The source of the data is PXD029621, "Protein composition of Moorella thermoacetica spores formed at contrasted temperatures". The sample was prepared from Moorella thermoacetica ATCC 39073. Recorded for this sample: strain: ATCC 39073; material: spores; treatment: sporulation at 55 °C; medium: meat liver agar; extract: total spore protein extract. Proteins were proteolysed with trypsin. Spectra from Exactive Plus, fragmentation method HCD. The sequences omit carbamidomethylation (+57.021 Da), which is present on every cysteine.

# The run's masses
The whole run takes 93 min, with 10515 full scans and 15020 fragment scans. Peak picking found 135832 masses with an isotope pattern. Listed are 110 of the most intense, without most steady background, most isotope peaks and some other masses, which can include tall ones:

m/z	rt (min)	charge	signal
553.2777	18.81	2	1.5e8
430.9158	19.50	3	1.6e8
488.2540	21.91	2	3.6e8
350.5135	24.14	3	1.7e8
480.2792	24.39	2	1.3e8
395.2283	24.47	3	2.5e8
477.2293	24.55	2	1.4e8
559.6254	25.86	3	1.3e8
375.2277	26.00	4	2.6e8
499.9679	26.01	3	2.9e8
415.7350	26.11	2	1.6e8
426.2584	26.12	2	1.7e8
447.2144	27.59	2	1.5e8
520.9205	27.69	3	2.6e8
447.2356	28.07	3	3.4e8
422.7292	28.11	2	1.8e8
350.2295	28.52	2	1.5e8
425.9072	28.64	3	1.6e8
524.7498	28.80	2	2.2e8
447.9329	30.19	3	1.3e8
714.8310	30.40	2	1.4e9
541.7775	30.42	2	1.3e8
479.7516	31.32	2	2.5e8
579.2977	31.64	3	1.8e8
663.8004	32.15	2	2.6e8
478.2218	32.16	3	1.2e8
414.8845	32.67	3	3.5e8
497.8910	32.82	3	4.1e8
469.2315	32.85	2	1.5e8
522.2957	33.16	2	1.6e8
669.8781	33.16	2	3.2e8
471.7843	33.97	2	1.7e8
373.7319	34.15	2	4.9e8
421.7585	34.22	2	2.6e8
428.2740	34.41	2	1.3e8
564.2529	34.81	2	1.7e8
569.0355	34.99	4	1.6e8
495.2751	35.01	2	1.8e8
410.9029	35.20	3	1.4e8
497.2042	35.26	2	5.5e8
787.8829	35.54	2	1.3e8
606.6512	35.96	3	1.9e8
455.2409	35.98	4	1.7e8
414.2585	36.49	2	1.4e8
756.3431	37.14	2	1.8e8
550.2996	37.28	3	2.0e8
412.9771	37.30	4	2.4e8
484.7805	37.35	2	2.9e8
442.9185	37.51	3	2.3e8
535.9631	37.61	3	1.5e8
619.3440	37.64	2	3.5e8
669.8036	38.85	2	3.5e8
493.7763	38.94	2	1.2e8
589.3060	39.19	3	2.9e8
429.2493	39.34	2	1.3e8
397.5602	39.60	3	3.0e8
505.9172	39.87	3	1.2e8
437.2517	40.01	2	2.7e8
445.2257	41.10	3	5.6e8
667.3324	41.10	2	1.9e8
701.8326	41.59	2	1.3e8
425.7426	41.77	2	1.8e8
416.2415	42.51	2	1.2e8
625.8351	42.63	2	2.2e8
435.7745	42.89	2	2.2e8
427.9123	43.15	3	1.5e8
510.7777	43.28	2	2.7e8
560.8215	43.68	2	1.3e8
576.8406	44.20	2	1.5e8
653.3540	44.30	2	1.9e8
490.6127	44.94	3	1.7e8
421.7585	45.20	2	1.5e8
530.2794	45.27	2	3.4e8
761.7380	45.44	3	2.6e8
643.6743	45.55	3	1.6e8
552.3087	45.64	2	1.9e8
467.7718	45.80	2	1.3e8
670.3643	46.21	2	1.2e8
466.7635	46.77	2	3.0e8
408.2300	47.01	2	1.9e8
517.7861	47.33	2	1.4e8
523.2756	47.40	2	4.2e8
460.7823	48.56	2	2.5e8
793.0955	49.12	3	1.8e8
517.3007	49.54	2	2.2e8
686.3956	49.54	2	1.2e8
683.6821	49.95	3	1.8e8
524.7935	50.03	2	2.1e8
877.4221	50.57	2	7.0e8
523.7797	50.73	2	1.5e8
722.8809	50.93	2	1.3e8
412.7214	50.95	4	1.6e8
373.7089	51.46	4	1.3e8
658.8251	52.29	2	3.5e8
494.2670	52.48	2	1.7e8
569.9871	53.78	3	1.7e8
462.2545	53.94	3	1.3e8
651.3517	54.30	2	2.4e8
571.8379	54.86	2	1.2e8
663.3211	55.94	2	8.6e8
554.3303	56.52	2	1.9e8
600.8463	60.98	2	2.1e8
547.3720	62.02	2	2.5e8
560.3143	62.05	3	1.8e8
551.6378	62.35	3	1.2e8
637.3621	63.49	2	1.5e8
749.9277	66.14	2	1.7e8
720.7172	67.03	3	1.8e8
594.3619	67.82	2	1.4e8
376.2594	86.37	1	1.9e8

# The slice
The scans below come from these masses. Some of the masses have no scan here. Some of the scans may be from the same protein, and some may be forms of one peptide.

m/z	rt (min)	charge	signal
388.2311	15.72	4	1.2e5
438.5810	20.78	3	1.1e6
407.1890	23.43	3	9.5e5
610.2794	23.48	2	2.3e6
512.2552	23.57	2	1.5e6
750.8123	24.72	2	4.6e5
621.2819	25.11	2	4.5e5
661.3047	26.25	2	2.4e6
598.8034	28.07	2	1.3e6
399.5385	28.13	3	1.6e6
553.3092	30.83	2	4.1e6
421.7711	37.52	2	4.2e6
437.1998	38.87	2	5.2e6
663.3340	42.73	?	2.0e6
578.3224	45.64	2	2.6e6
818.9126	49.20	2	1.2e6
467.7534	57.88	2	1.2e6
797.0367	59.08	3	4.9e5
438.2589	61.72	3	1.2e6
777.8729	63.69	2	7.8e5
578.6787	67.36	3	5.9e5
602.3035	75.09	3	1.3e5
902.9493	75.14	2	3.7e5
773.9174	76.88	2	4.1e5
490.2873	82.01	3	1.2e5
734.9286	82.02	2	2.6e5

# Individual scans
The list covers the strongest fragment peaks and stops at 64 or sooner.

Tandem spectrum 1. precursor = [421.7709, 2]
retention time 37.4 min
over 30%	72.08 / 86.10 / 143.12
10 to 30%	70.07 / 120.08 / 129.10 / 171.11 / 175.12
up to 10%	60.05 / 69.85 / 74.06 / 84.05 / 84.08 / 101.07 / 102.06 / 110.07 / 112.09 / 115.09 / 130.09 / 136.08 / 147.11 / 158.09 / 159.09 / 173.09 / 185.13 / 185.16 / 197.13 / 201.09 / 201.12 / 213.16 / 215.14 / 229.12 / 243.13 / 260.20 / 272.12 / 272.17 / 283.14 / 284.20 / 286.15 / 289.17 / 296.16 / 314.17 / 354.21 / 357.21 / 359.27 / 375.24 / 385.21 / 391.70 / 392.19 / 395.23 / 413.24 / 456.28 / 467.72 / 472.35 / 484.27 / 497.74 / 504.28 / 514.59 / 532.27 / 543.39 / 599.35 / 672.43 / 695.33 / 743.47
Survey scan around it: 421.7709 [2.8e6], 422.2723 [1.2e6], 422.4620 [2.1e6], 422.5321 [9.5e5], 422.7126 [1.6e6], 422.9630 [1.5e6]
Interpretation: VAEALVLK - 0.99
Protein: ATP-dependent zinc metalloprotease FtsH (ftsH, Q2RM95)
Interpreted peaks: 72.08 imm(V), 86.10 imm(L/I), 143.12 a2, 171.11 b2, 129.10 y1-H2O, 672.43 y6, 260.20 y2, 84.08 imm(K-NH3), 743.47 y7, 314.17 internal EAL, 147.11 y1, 84.05 imm(E-H2O), 102.06 imm(E), 543.39 y5, 201.09 internal AE, 359.27 y3, 385.21 internal AEAL, 413.24 internal EALV, 272.12 internal AEA, 130.09 y1-NH3, 284.20 internal ALV, 185.16 internal LV-CO, 213.16 internal LV, 472.35 y4, 185.13 internal AL, 173.09 internal AE-CO, 296.16 internal EAL-H2O

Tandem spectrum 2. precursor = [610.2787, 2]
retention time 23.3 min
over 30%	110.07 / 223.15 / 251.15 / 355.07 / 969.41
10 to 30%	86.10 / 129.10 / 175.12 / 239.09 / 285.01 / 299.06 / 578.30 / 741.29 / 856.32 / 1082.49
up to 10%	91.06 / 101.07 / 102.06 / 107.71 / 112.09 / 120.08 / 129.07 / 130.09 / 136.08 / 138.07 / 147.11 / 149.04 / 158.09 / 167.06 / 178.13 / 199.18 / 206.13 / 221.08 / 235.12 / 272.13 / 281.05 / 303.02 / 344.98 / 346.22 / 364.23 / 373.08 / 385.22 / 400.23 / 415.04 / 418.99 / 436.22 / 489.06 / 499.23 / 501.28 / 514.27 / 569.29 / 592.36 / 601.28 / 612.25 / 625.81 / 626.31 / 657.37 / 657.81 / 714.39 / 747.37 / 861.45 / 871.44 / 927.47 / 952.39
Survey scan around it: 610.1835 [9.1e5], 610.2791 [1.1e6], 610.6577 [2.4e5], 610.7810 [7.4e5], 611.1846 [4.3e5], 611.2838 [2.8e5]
Interpretation: HIIDECYNR - 0.99
Protein: ATP-dependent zinc metalloprotease FtsH (ftsH, Q2RM95)
Interpreted peaks: 223.15 a2, 110.07 imm(H), 969.41 y7, 251.15 b2, 741.29 y5, 1082.49 y8, 86.10 imm(L/I), 856.32 y6, 175.12 y1, 136.08 imm(Y), 346.22 b3-H2O, 612.25 y4, 158.09 y1-NH3, 102.06 imm(E), 112.09 imm(R-NH3), 952.39 y7-NH3, 364.23 b3, 272.13 y2-NH3

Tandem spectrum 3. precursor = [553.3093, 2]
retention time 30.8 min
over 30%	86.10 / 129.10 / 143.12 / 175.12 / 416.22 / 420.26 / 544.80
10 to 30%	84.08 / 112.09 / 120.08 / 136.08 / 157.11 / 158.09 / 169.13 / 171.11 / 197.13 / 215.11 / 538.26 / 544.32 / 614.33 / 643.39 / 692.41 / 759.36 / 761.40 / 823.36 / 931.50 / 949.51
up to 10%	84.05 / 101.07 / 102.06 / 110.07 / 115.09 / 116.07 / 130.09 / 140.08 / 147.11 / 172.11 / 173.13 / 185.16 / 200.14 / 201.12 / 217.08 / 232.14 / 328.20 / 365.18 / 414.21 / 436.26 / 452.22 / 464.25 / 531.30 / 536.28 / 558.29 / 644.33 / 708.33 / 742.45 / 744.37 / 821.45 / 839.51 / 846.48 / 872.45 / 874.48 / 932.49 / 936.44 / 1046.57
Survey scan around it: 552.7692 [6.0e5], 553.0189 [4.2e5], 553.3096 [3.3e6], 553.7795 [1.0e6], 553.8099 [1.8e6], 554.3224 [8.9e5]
Interpretation: RQETVFLGR - 0.99
Protein: ATP-dependent zinc metalloprotease FtsH (ftsH, Q2RM95)
Interpreted peaks: 544.80 parent-NH3²⁺, 86.10 imm(L/I), 175.12 y1, 143.12 internal LG-CO, 120.08 imm(F), 157.11 y1-H2O, 949.51 y8, 112.09 imm(R-NH3), 158.09 y1-NH3, 761.40 b6, 171.11 internal LG, 215.11 y2-NH3, 931.50 b8, 614.33 b5, 692.41 y6, 874.48 b7, 821.45 y7, 84.05 imm(E-H2O), 101.07 imm(Q), 932.49 y8-NH3, 201.12 internal TV, 328.20 y3-NH3, 232.14 y2, 102.06 imm(E), 846.48 a7, 414.21 b3, 173.13 internal TV-CO, 744.37 b6-NH3

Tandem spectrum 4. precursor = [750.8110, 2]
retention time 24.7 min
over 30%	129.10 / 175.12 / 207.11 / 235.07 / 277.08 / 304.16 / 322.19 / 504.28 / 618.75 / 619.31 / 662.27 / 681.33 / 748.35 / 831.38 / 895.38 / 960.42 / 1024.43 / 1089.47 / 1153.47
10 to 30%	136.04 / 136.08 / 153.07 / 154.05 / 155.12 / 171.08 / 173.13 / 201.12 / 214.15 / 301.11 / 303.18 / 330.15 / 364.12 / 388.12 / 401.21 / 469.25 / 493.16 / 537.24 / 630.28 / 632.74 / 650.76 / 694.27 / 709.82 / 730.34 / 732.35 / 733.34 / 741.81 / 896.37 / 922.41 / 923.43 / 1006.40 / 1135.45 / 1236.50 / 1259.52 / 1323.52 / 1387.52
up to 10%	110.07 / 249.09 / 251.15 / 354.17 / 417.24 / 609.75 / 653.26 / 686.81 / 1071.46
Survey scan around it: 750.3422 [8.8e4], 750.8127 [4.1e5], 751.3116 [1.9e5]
Interpretation: ISM[Oxidation]EEM[Oxidation]EDSIER - 0.99
Protein: ATP-dependent zinc metalloprotease FtsH (ftsH, Q2RM95)
Interpreted peaks: 175.12 y1, 1153.47 y9, 504.28 y4, 748.35 y6, 895.38 y7, 1024.43 y8, 1089.47 y9-CH4SO, 619.31 y5, 831.38 y7-CH4SO, 235.07 internal SM[Oxidation], 618.75 y10-CH4SO²⁺, 304.16 y2, 662.27 y11-CH4SO²⁺, 960.42 y8-CH4SO, 277.08 internal M[Oxidation]E, 173.13 a2, 650.76 y10²⁺, 694.27 y11²⁺, 364.12 internal SM[Oxidation]E, 741.81 parent-H2O²⁺, 201.12 b2, 1236.50 y10-CH4SO, 1006.40 y8-H2O, 1135.45 y9-H2O, 493.16 internal SM[Oxidation]EE, 330.15 b3-H2O, 1387.52 y11, 730.34 y6-H2O, 249.09 internal M[Oxidation]E-CO, 417.24 y3

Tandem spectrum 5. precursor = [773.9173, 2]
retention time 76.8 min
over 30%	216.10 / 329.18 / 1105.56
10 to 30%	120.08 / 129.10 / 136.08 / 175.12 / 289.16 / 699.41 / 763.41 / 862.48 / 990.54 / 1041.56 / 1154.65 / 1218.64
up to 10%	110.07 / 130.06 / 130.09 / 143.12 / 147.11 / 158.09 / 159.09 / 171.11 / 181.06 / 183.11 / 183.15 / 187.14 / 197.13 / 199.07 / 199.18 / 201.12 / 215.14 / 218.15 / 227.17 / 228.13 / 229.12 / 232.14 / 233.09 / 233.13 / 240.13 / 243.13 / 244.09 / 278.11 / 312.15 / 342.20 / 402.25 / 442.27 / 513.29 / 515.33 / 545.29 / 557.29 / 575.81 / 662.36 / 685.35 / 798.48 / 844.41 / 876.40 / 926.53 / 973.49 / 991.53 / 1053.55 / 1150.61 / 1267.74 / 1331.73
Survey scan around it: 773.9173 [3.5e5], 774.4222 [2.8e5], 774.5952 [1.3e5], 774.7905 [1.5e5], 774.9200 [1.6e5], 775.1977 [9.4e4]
Interpretation: SQIIDQVTM[Oxidation]LLGGR - 0.99
Protein: ATP-dependent zinc metalloprotease FtsH (ftsH, Q2RM95)
Interpreted peaks: 216.10 b2, 329.18 b3, 1105.56 y10, 289.16 y3, 1218.64 y11, 1041.56 y10-CH4SO, 763.41 y7, 1154.65 y11-CH4SO, 175.12 y1, 990.54 y9, 699.41 y7-CH4SO, 862.48 y8, 199.18 internal II-CO, 926.53 y9-CH4SO, 1331.73 y12, 402.25 y4, 201.12 internal VT, 515.33 y5, 798.48 y8-CH4SO, 199.07 b2-NH3, 442.27 b4, 143.12 internal LG-CO, 232.14 y2, 229.12 internal ID, 312.15 b3-NH3, 342.20 internal IID, 662.36 y6, 227.17 internal II, 228.13 internal QV, 171.11 internal LG, 158.09 y1-NH3, 685.35 b6, 183.11 internal VT-H2O, 557.29 b5, 244.09 internal DQ

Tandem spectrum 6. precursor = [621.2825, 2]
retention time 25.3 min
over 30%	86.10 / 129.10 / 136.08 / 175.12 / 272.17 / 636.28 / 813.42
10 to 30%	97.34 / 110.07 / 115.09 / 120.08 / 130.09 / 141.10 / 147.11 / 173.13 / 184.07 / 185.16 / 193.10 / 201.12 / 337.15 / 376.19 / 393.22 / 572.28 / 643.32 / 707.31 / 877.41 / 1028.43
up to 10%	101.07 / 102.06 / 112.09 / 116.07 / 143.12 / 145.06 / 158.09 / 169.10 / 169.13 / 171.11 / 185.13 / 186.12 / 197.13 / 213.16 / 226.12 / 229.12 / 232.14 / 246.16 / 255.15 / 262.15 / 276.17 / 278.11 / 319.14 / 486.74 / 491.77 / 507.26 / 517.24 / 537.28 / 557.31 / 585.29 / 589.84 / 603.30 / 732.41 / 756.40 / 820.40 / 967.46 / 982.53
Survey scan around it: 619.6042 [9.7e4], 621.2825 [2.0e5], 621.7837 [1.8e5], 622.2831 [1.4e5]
Interpretation: GSGYGLAGM[Oxidation]QER - 0.99
Protein: Oxygen sensor histidine kinase NreB (Moth_0974, Q2RJV0)
Interpreted peaks: 175.12 y1, 86.10 imm(L/I), 136.08 imm(Y), 813.42 y8-CH4SO, 636.28 y5, 707.31 y6, 643.32 y6-CH4SO, 877.41 y8, 572.28 y5-CH4SO, 184.07 b3-H2O, 756.40 y7-CH4SO, 158.09 y1-NH3, 101.07 imm(Q), 102.06 imm(E), 112.09 imm(R-NH3), 820.40 y7, 517.24 b6-H2O, 145.06 b2, 278.11 internal GYG

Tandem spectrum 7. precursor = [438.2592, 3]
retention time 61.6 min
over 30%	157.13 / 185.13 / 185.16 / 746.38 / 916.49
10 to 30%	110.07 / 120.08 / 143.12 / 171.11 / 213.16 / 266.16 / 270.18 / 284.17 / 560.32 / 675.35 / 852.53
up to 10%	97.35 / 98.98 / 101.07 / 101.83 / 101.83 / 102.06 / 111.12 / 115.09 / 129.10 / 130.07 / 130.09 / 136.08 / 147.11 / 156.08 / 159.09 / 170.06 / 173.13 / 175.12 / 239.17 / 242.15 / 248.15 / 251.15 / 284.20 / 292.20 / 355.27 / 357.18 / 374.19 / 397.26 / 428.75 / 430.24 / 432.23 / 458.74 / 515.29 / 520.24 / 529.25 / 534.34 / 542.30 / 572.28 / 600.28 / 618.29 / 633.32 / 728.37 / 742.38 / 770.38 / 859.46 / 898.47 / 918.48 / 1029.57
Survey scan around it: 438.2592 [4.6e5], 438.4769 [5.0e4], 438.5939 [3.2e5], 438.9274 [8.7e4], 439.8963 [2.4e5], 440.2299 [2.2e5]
Interpretation: ALVLGIADYLHK - 0.99
Protein: Glutamine-dependent NAD(+) synthetase (nadE, Q2RL06)
Interpreted peaks: 157.13 a2, 185.16 internal LV-CO, 185.13 b2, 746.38 y6, 916.49 y8, 143.12 internal LG-CO, 284.17 y2, 213.16 internal LV, 110.07 imm(H), 266.16 y2-H2O, 171.11 internal LG, 675.35 y5, 270.18 internal VLG, 560.32 y4, 284.20 b3, 129.10 y1-H2O, 136.08 imm(Y), 147.11 y1, 397.26 y3, 458.74 y8²⁺, 515.29 y9²⁺, 1029.57 y9, 859.46 y7, 130.09 y1-NH3, 251.15 internal LH, 242.15 internal GIA, 430.24 y7²⁺, 728.37 y6-H2O, 898.47 y8-H2O, 357.18 internal GIAD

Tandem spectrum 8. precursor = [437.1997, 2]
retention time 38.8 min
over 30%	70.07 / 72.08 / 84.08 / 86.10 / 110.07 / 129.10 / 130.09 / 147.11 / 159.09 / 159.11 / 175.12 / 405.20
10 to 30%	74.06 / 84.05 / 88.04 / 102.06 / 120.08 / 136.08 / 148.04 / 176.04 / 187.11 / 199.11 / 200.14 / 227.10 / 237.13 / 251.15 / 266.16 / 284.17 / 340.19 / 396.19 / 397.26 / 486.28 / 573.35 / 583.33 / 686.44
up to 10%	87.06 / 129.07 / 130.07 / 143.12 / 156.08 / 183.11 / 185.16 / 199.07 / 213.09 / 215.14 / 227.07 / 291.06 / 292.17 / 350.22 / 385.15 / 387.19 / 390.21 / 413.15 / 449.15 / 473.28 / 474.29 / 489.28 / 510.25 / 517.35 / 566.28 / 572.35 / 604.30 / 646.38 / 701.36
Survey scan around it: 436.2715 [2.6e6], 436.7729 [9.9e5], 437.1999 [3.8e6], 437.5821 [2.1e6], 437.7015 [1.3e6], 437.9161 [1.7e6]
Interpretation: not identified

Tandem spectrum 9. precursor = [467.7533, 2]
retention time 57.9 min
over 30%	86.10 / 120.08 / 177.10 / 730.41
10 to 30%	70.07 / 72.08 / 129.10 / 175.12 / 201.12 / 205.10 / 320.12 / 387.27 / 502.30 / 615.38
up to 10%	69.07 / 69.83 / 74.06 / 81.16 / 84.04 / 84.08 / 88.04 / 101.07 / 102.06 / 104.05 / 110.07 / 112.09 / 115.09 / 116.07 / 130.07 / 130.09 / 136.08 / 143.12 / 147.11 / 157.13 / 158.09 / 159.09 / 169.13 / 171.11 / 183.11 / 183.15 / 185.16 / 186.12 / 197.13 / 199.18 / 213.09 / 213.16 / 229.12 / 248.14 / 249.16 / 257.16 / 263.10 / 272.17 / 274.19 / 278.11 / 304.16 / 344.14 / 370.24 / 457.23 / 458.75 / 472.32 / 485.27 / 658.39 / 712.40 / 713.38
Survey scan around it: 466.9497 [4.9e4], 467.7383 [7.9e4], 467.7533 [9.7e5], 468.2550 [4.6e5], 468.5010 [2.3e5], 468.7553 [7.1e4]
Interpretation: GFDLDLVR - 0.99
Protein: Glutamine-dependent NAD(+) synthetase (nadE, Q2RL06)
Interpreted peaks: 177.10 a2, 86.10 imm(L/I), 120.08 imm(F), 730.41 y6, 205.10 b2, 175.12 y1, 502.30 y4, 615.38 y5, 387.27 y3, 72.08 imm(V), 320.12 b3, 201.12 internal DL-CO, 229.12 internal DL, 263.10 internal FD, 344.14 internal DLD, 185.16 internal LV-CO, 257.16 y2-NH3, 274.19 y2, 158.09 y1-NH3, 112.09 imm(R-NH3), 457.23 internal DLDL, 88.04 imm(D), 712.40 y6-H2O, 458.75 parent-H2O²⁺, 370.24 y3-NH3, 485.27 y4-NH3, 713.38 y6-NH3, 213.16 internal LV

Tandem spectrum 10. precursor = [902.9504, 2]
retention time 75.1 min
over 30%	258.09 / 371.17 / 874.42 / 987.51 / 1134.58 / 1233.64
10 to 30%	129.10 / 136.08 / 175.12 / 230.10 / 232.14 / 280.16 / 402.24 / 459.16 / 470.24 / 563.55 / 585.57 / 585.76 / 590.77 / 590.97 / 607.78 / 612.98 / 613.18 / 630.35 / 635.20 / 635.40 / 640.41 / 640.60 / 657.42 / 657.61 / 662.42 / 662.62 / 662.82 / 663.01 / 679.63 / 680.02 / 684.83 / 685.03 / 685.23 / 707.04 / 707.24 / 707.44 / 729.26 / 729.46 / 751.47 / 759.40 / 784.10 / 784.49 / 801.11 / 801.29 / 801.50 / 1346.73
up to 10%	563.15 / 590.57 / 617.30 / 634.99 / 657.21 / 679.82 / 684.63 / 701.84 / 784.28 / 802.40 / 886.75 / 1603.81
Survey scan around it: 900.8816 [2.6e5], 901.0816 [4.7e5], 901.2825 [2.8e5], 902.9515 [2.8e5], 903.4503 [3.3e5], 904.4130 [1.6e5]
Interpretation: NSPCIVFIDEIDAVGR - 0.99
Protein: ATP-dependent zinc metalloprotease FtsH (ftsH, Q2RM95)
Interpreted peaks: 1134.58 y10, 1233.64 y11, 371.17 internal PCI, 874.42 y8, 987.51 y9, 402.24 y4, 1346.73 y12, 759.40 y7, 175.12 y1, 470.24 internal PCIV, 232.14 y2, 630.35 y6, 459.16 b4, 1603.81 y14, 802.40 y14²⁺

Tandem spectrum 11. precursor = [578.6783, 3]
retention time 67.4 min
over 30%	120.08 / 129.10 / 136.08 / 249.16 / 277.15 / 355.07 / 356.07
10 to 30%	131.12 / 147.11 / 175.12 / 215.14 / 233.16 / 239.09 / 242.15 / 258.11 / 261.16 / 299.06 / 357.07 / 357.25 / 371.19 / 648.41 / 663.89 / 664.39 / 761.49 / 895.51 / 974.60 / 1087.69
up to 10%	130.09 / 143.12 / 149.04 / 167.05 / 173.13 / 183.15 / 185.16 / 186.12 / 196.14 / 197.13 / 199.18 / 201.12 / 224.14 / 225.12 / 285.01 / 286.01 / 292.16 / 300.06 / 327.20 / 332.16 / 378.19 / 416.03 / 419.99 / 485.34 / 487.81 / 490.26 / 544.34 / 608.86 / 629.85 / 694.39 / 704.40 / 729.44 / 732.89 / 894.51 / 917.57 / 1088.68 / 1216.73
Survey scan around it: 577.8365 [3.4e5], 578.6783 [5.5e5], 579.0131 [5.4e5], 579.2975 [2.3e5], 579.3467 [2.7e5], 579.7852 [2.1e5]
Interpretation: YLLQEIGGVIYKPLK - 0.99
Protein: Carbon starvation protein CstA (Moth_1963, Q2RH28)
Interpreted peaks: 136.08 imm(Y), 249.16 a2, 129.10 y1-H2O, 277.15 b2, 974.60 y9, 357.25 y3, 242.15 internal LQ, 371.19 internal LQE, 648.41 y5, 761.49 y6, 147.11 y1, 664.39 y12-NH3²⁺, 1087.69 y10, 258.11 internal QE, 663.89 y12-H2O²⁺, 487.81 y9²⁺, 485.34 y4, 1216.73 y11, 130.09 y1-NH3, 327.20 internal IGGV, 292.16 internal YK, 917.57 y8, 608.86 y11²⁺, 729.44 y13²⁺, 544.34 y10²⁺

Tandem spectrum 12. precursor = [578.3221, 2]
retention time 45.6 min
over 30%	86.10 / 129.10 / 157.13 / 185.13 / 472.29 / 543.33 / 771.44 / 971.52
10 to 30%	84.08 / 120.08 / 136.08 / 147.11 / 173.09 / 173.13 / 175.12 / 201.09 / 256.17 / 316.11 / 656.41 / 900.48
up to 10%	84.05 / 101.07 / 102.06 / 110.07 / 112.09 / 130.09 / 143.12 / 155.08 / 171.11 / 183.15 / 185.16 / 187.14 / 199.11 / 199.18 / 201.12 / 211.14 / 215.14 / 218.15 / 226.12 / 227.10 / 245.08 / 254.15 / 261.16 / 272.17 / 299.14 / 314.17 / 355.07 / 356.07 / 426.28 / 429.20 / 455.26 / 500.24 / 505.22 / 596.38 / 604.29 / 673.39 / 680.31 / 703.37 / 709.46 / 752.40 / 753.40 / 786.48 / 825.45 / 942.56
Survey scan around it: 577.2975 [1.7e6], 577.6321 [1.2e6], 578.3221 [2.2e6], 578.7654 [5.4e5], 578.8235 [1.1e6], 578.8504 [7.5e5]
Interpretation: ALAEDIAPLSR - 0.99
Protein: Glutamine-dependent NAD(+) synthetase (nadE, Q2RL06)
Interpreted peaks: 86.10 imm(L/I), 157.13 a2, 185.13 b2, 543.33 y5, 472.29 y4, 771.44 y7, 971.52 y9, 656.41 y6, 175.12 y1, 900.48 y8, 201.09 internal AE, 173.13 internal LS-CO, 316.11 internal AED, 256.17 b3, 173.09 internal AE-CO, 201.12 internal LS, 84.05 imm(E-H2O), 102.06 imm(E), 211.14 internal PL, 183.15 internal PL-CO, 455.26 y4-NH3, 245.08 internal ED, 429.20 internal LAED, 500.24 b5, 112.09 imm(R-NH3), 314.17 internal LAE, 272.17 y5²⁺

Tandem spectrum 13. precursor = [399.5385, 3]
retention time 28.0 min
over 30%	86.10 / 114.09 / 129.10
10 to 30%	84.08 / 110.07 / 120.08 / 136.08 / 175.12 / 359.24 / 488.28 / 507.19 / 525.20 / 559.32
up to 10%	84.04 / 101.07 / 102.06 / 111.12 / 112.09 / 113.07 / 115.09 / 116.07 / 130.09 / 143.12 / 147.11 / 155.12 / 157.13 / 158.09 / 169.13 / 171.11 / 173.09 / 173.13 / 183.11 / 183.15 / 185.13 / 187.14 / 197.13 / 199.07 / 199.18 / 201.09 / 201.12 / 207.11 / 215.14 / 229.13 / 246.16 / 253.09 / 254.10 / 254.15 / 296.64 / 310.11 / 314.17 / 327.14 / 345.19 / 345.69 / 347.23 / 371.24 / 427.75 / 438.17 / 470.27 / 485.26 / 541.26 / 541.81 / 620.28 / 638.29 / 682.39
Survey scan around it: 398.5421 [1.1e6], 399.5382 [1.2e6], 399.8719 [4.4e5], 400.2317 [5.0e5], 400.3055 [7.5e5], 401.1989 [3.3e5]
Interpretation: HDGQSLAEIAR - 0.99
Protein: Carbon starvation protein CstA (Moth_1963, Q2RH28)
Interpreted peaks: 86.10 imm(L/I), 559.32 y5, 175.12 y1, 525.20 b5, 488.28 y4, 507.19 b5-H2O, 110.07 imm(H), 359.24 y3, 84.04 imm(E-H2O), 246.16 y2, 253.09 b2, 438.17 b4, 254.10 b5-H2O²⁺, 102.06 imm(E), 158.09 y1-NH3, 201.09 internal AE, 173.09 internal AE-CO, 229.13 y2-NH3, 112.09 imm(R-NH3), 157.13 internal LA-CO, 173.13 internal SL-CO, 201.12 internal SL, 183.11 internal SL-H2O, 638.29 b6, 185.13 internal LA, 101.07 imm(Q), 314.17 internal LAE, 470.27 y4-H2O, 310.11 b3, 620.28 b6-H2O

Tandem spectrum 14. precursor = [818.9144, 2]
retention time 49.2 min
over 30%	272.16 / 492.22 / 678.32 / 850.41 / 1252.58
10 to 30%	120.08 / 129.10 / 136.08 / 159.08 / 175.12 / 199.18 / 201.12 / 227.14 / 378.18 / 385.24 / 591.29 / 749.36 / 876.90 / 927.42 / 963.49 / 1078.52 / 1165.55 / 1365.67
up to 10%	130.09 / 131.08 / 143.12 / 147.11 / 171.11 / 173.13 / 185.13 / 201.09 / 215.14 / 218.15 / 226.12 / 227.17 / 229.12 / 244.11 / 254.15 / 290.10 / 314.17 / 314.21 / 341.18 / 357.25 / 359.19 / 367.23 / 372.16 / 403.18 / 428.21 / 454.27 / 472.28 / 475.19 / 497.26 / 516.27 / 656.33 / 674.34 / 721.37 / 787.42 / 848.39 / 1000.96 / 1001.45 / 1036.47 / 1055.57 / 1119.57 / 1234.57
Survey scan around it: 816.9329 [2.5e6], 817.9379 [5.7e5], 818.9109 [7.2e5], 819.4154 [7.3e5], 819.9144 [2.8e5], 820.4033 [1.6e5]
Interpretation: not identified

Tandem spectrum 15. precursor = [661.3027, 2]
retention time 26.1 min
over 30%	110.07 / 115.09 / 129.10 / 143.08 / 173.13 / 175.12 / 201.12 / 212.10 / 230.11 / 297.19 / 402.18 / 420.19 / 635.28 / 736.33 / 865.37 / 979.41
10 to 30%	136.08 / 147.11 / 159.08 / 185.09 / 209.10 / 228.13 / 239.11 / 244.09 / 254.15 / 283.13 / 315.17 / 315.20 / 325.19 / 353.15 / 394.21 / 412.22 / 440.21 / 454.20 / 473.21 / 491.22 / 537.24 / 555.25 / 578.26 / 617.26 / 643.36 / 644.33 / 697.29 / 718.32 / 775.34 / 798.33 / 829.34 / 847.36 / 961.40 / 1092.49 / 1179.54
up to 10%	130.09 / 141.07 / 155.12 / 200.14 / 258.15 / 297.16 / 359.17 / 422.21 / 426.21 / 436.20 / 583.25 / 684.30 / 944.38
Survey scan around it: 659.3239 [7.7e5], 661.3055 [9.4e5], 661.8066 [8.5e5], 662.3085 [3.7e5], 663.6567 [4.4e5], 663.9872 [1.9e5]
Interpretation: AASLNETGSAHTY - 0.99
Protein: Carbon starvation protein CstA (Moth_1963, Q2RH28)
Interpreted peaks: 230.11 b3, 173.13 internal SL-CO, 736.33 y7, 143.08 b2, 979.41 y9, 212.10 b3-H2O, 115.09 a2, 420.19 y3, 110.07 imm(H), 635.28 y6, 402.18 y3-H2O, 201.12 internal SL, 865.37 y8, 325.19 b4-H2O, 718.32 y7-H2O, 961.40 y9-H2O, 244.09 internal NE, 847.36 y8-H2O, 239.11 internal HT, 617.26 y6-H2O, 440.21 b5-NH3, 283.13 y2, 228.13 internal LN, 1179.54 y11, 1092.49 y10, 159.08 internal AS, 353.15 internal GSAH, 491.22 y4, 578.26 y5, 315.17 internal SLN, 473.21 y4-H2O, 209.10 internal AH, 136.08 imm(Y), 141.07 internal AS-H2O, 200.14 internal LN-CO, 297.16 internal SLN-H2O

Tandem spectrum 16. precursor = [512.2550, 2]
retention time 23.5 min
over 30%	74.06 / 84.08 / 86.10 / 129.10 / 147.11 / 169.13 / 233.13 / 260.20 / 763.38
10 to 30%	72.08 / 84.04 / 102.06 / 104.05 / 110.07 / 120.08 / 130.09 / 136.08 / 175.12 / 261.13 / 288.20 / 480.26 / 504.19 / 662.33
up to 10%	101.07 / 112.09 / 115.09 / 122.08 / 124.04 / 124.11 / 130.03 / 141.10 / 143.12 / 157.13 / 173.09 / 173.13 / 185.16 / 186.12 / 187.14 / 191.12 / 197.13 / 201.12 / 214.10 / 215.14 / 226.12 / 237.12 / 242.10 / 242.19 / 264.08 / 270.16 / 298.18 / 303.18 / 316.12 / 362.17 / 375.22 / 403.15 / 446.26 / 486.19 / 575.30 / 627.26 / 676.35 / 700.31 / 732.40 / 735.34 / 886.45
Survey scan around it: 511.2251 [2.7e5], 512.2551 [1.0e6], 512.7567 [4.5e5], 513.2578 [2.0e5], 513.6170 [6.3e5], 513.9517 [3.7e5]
Interpretation: M[Oxidation]ITSEADIK - 0.99
Protein: Carbon starvation protein CstA (Moth_1963, Q2RH28)
Interpreted peaks: 233.13 a2, 86.10 imm(L/I), 129.10 y1-H2O, 260.20 y2, 763.38 y7, 84.08 imm(K-NH3), 147.11 y1, 74.06 imm(T), 130.09 y1-NH3, 261.13 b2, 662.33 y6, 104.05 imm(M), 480.26 parent-CH4SO²⁺, 84.04 imm(E-H2O), 102.06 imm(E), 446.26 y4, 197.13 b2-CH4SO, 187.14 internal IT-CO, 362.17 b3, 575.30 y5, 375.22 y3, 700.31 b7-CH4SO, 215.14 internal IT, 242.19 y2-H2O, 403.15 internal SEAD, 298.18 b3-CH4SO, 316.12 internal EAD

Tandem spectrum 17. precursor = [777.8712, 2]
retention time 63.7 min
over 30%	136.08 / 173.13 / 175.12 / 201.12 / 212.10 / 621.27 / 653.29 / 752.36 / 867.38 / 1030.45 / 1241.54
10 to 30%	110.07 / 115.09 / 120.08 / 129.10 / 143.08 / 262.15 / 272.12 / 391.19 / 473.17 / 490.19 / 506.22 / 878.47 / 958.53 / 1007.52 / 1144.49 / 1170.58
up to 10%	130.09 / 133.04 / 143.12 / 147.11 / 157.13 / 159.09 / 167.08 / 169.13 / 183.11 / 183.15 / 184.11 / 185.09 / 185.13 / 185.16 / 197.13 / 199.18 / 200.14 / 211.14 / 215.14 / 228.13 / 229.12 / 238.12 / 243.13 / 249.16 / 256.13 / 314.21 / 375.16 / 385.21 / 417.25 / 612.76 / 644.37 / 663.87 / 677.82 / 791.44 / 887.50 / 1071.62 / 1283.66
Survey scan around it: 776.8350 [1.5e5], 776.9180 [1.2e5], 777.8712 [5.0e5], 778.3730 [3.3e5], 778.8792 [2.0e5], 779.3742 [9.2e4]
Interpretation: SLLPNYDVFDESR - 0.90
Protein: Glutamine-dependent NAD(+) synthetase (nadE, Q2RL06)
Interpreted peaks: 1241.54 y10, 201.12 b2, 173.13 a2, 621.27 y10²⁺, 212.10 internal PN, 136.08 imm(Y), 1030.45 y8, 653.29 y5, 752.36 y6, 175.12 y1, 867.38 y7, 1144.49 y9, 120.08 imm(F), 391.19 y3, 262.15 y2, 490.19 internal PNYD, 506.22 y4, 183.15 internal LP-CO, 677.82 y11²⁺, 184.11 internal PN-CO, 314.21 b3, 183.11 b2-H2O, 211.14 internal LP, 612.76 y10-NH3²⁺

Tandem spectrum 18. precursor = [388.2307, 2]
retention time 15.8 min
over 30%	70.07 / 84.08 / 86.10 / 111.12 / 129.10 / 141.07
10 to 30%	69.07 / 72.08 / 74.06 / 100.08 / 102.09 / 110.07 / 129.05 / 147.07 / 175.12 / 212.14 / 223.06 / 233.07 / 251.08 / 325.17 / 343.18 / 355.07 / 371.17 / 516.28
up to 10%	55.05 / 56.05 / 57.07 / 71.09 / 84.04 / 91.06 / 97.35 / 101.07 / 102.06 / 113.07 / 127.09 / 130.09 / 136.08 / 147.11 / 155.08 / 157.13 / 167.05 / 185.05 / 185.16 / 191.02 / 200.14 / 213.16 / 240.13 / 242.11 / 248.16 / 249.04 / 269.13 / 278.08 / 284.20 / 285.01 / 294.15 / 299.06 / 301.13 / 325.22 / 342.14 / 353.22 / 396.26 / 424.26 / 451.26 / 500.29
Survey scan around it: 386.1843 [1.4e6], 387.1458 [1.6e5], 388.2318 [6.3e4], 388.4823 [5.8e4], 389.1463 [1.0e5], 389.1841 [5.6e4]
Interpretation: no peptide assigned

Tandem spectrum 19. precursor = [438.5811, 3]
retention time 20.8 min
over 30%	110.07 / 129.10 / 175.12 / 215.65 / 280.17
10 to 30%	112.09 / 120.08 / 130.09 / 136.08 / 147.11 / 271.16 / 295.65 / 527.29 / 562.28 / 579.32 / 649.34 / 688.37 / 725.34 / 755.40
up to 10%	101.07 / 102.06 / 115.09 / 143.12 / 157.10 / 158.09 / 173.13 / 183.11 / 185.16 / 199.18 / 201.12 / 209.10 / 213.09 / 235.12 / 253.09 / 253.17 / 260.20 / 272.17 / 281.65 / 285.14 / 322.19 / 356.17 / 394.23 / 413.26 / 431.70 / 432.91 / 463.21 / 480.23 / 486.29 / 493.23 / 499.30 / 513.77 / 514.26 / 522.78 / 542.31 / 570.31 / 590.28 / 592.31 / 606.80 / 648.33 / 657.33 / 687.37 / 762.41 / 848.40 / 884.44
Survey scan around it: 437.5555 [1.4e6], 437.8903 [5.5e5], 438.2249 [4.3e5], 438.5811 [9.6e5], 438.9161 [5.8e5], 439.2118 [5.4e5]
Interpretation: LRQELDEVRR - 0.99
Protein: Oxygen sensor histidine kinase NreB (Moth_0974, Q2RJV0)
Interpreted peaks: 215.65 y3²⁺, 280.17 y4²⁺, 175.12 y1, 755.40 b6, 527.29 b4, 112.09 imm(R-NH3), 271.16 y4-H2O²⁺, 102.06 imm(E), 253.17 b2-NH3, 394.23 y6²⁺, 884.44 b7, 514.26 y8-NH3²⁺, 522.78 y8²⁺, 432.91 parent-NH3³⁺, 592.31 y9-NH3²⁺, 101.07 imm(Q), 499.30 a4, 413.26 y3-NH3, 657.33 y5-NH3, 570.31 b9²⁺, 513.77 y8-H2O²⁺, 158.09 y1-NH3
Looks chimeric with: HFAPHYVCQR (3+, m/z 438.88): 285.14 b2, 356.17 b3, 463.21 y3, 562.28 y4, 590.28 b5, 725.34 y5

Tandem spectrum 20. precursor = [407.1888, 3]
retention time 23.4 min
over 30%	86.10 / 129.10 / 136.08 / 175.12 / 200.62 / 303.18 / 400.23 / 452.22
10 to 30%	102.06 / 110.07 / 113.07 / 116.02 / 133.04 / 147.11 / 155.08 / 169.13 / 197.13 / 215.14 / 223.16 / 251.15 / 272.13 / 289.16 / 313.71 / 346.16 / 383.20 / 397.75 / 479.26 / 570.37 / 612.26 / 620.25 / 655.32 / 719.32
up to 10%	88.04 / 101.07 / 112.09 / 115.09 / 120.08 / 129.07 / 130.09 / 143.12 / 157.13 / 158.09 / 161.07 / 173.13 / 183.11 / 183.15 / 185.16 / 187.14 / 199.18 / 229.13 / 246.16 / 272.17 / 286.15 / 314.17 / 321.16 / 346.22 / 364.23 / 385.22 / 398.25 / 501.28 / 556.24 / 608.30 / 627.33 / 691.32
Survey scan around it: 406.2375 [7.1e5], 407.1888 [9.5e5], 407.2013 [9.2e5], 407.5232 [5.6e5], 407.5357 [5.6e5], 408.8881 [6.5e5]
The same neutral mass as scan 2, at another charge and at about the same time. Recurring here: scan 2's b2, b3, y1 and y4.
Interpretation: HIIDECYNR - 0.99
Protein: ATP-dependent zinc metalloprotease FtsH (ftsH, Q2RM95)
Interpreted peaks: 86.10 imm(L/I), 175.12 y1, 136.08 imm(Y), 452.22 y3, 251.15 b2, 110.07 imm(H), 102.06 imm(E), 223.16 a2, 289.16 y2, 133.04 imm(C(cam)), 479.26 b4, 612.26 y4, 272.13 y2-NH3, 112.09 imm(R-NH3), 158.09 y1-NH3, 364.23 b3, 346.22 b3-H2O, 608.30 b5, 88.04 imm(D)

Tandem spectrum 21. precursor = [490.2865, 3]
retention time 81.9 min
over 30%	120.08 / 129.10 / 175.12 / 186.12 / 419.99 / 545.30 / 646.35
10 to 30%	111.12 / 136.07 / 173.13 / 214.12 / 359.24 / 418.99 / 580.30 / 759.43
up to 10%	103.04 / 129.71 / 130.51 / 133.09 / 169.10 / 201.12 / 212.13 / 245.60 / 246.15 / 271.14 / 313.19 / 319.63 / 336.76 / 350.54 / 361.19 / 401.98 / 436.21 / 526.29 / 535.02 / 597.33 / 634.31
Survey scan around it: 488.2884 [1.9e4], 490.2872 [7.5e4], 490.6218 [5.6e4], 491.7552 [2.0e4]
Interpretation: NVGAALALLTGELAR - 0.99
Protein: Oxygen sensor histidine kinase NreB (Moth_0974, Q2RJV0)
Interpreted peaks: 646.35 y6, 186.12 a2, 545.30 y5, 175.12 y1, 759.43 y7, 214.12 b2, 359.24 y3, 580.30 b7-NH3, 526.29 b6, 246.15 y2, 597.33 b7, 313.19 internal GAAL, 271.14 b3

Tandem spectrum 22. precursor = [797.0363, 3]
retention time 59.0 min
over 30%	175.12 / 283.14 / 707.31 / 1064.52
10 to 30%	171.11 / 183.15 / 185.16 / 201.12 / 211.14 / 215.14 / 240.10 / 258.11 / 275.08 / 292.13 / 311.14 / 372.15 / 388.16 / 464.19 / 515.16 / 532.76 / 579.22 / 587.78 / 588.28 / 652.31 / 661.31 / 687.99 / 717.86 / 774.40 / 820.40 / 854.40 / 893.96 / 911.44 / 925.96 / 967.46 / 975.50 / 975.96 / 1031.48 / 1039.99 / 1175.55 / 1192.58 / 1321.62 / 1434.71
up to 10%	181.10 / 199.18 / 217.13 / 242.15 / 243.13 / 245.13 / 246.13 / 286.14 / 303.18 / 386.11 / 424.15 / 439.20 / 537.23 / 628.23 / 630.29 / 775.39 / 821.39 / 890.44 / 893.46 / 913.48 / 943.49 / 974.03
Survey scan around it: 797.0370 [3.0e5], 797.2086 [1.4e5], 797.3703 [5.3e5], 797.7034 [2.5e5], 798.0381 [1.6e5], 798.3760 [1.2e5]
Interpretation: none found

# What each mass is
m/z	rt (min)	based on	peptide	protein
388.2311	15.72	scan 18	unknown	-
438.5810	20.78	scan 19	LRQELDEVRR	Oxygen sensor histidine kinase NreB (Q2RJV0)
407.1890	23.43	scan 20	HIIDECYNR	ftsH
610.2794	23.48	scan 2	HIIDECYNR	ftsH
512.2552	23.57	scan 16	M[Oxidation]ITSEADIK	Carbon starvation protein CstA (Q2RH28)
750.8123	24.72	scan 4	ISM[Oxidation]EEM[Oxidation]EDSIER	ftsH
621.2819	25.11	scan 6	GSGYGLAGM[Oxidation]QER	Oxygen sensor histidine kinase NreB (Q2RJV0)
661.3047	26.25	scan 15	AASLNETGSAHTY	Carbon starvation protein CstA (Q2RH28)
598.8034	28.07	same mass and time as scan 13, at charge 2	HDGQSLAEIAR	Carbon starvation protein CstA (Q2RH28)
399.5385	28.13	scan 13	HDGQSLAEIAR	Carbon starvation protein CstA (Q2RH28)
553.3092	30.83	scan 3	RQETVFLGR	ftsH
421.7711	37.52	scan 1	VAEALVLK	ftsH
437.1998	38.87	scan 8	unknown	-
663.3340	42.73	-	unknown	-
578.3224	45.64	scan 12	ALAEDIAPLSR	nadE
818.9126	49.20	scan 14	unknown	-
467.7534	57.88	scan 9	GFDLDLVR	nadE
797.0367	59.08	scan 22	unknown	-
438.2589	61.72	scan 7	ALVLGIADYLHK	nadE
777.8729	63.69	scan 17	SLLPNYDVFDESR	nadE
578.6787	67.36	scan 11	YLLQEIGGVIYKPLK	Carbon starvation protein CstA (Q2RH28)
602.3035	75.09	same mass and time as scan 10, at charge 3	NSPCIVFIDEIDAVGR	ftsH
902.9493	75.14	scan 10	NSPCIVFIDEIDAVGR	ftsH
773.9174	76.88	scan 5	SQIIDQVTM[Oxidation]LLGGR	ftsH
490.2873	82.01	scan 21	NVGAALALLTGELAR	Oxygen sensor histidine kinase NreB (Q2RJV0)
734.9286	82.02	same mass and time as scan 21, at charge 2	NVGAALALLTGELAR	Oxygen sensor histidine kinase NreB (Q2RJV0)

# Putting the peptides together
- Scans 1, 2, 3, 4, 5, 10 and 20: 6 peptides of ATP-dependent zinc metalloprotease FtsH (ftsH, Q2RM95). These scans cover residues 248-263, 385-396, 465-486, 524-532 and 554-562 of its 645 residues.
- Scans 6, 19 and 21: 3 peptides of Oxygen sensor histidine kinase NreB (Moth_0974, Q2RJV0). These scans cover residues 43-52, 141-155 and 339-350 of its 384 residues.
- Scans 7, 9, 12 and 17: 4 peptides of Glutamine-dependent NAD(+) synthetase (nadE, Q2RL06). These scans cover residues 65-75, 113-125, 308-319 and 530-537 of its 577 residues.
- Scans 11, 13, 15 and 16: 4 peptides of Carbon starvation protein CstA (Moth_1963, Q2RH28). These scans cover residues 111-121, 321-329, 445-459 and 594-606 of its 606 residues.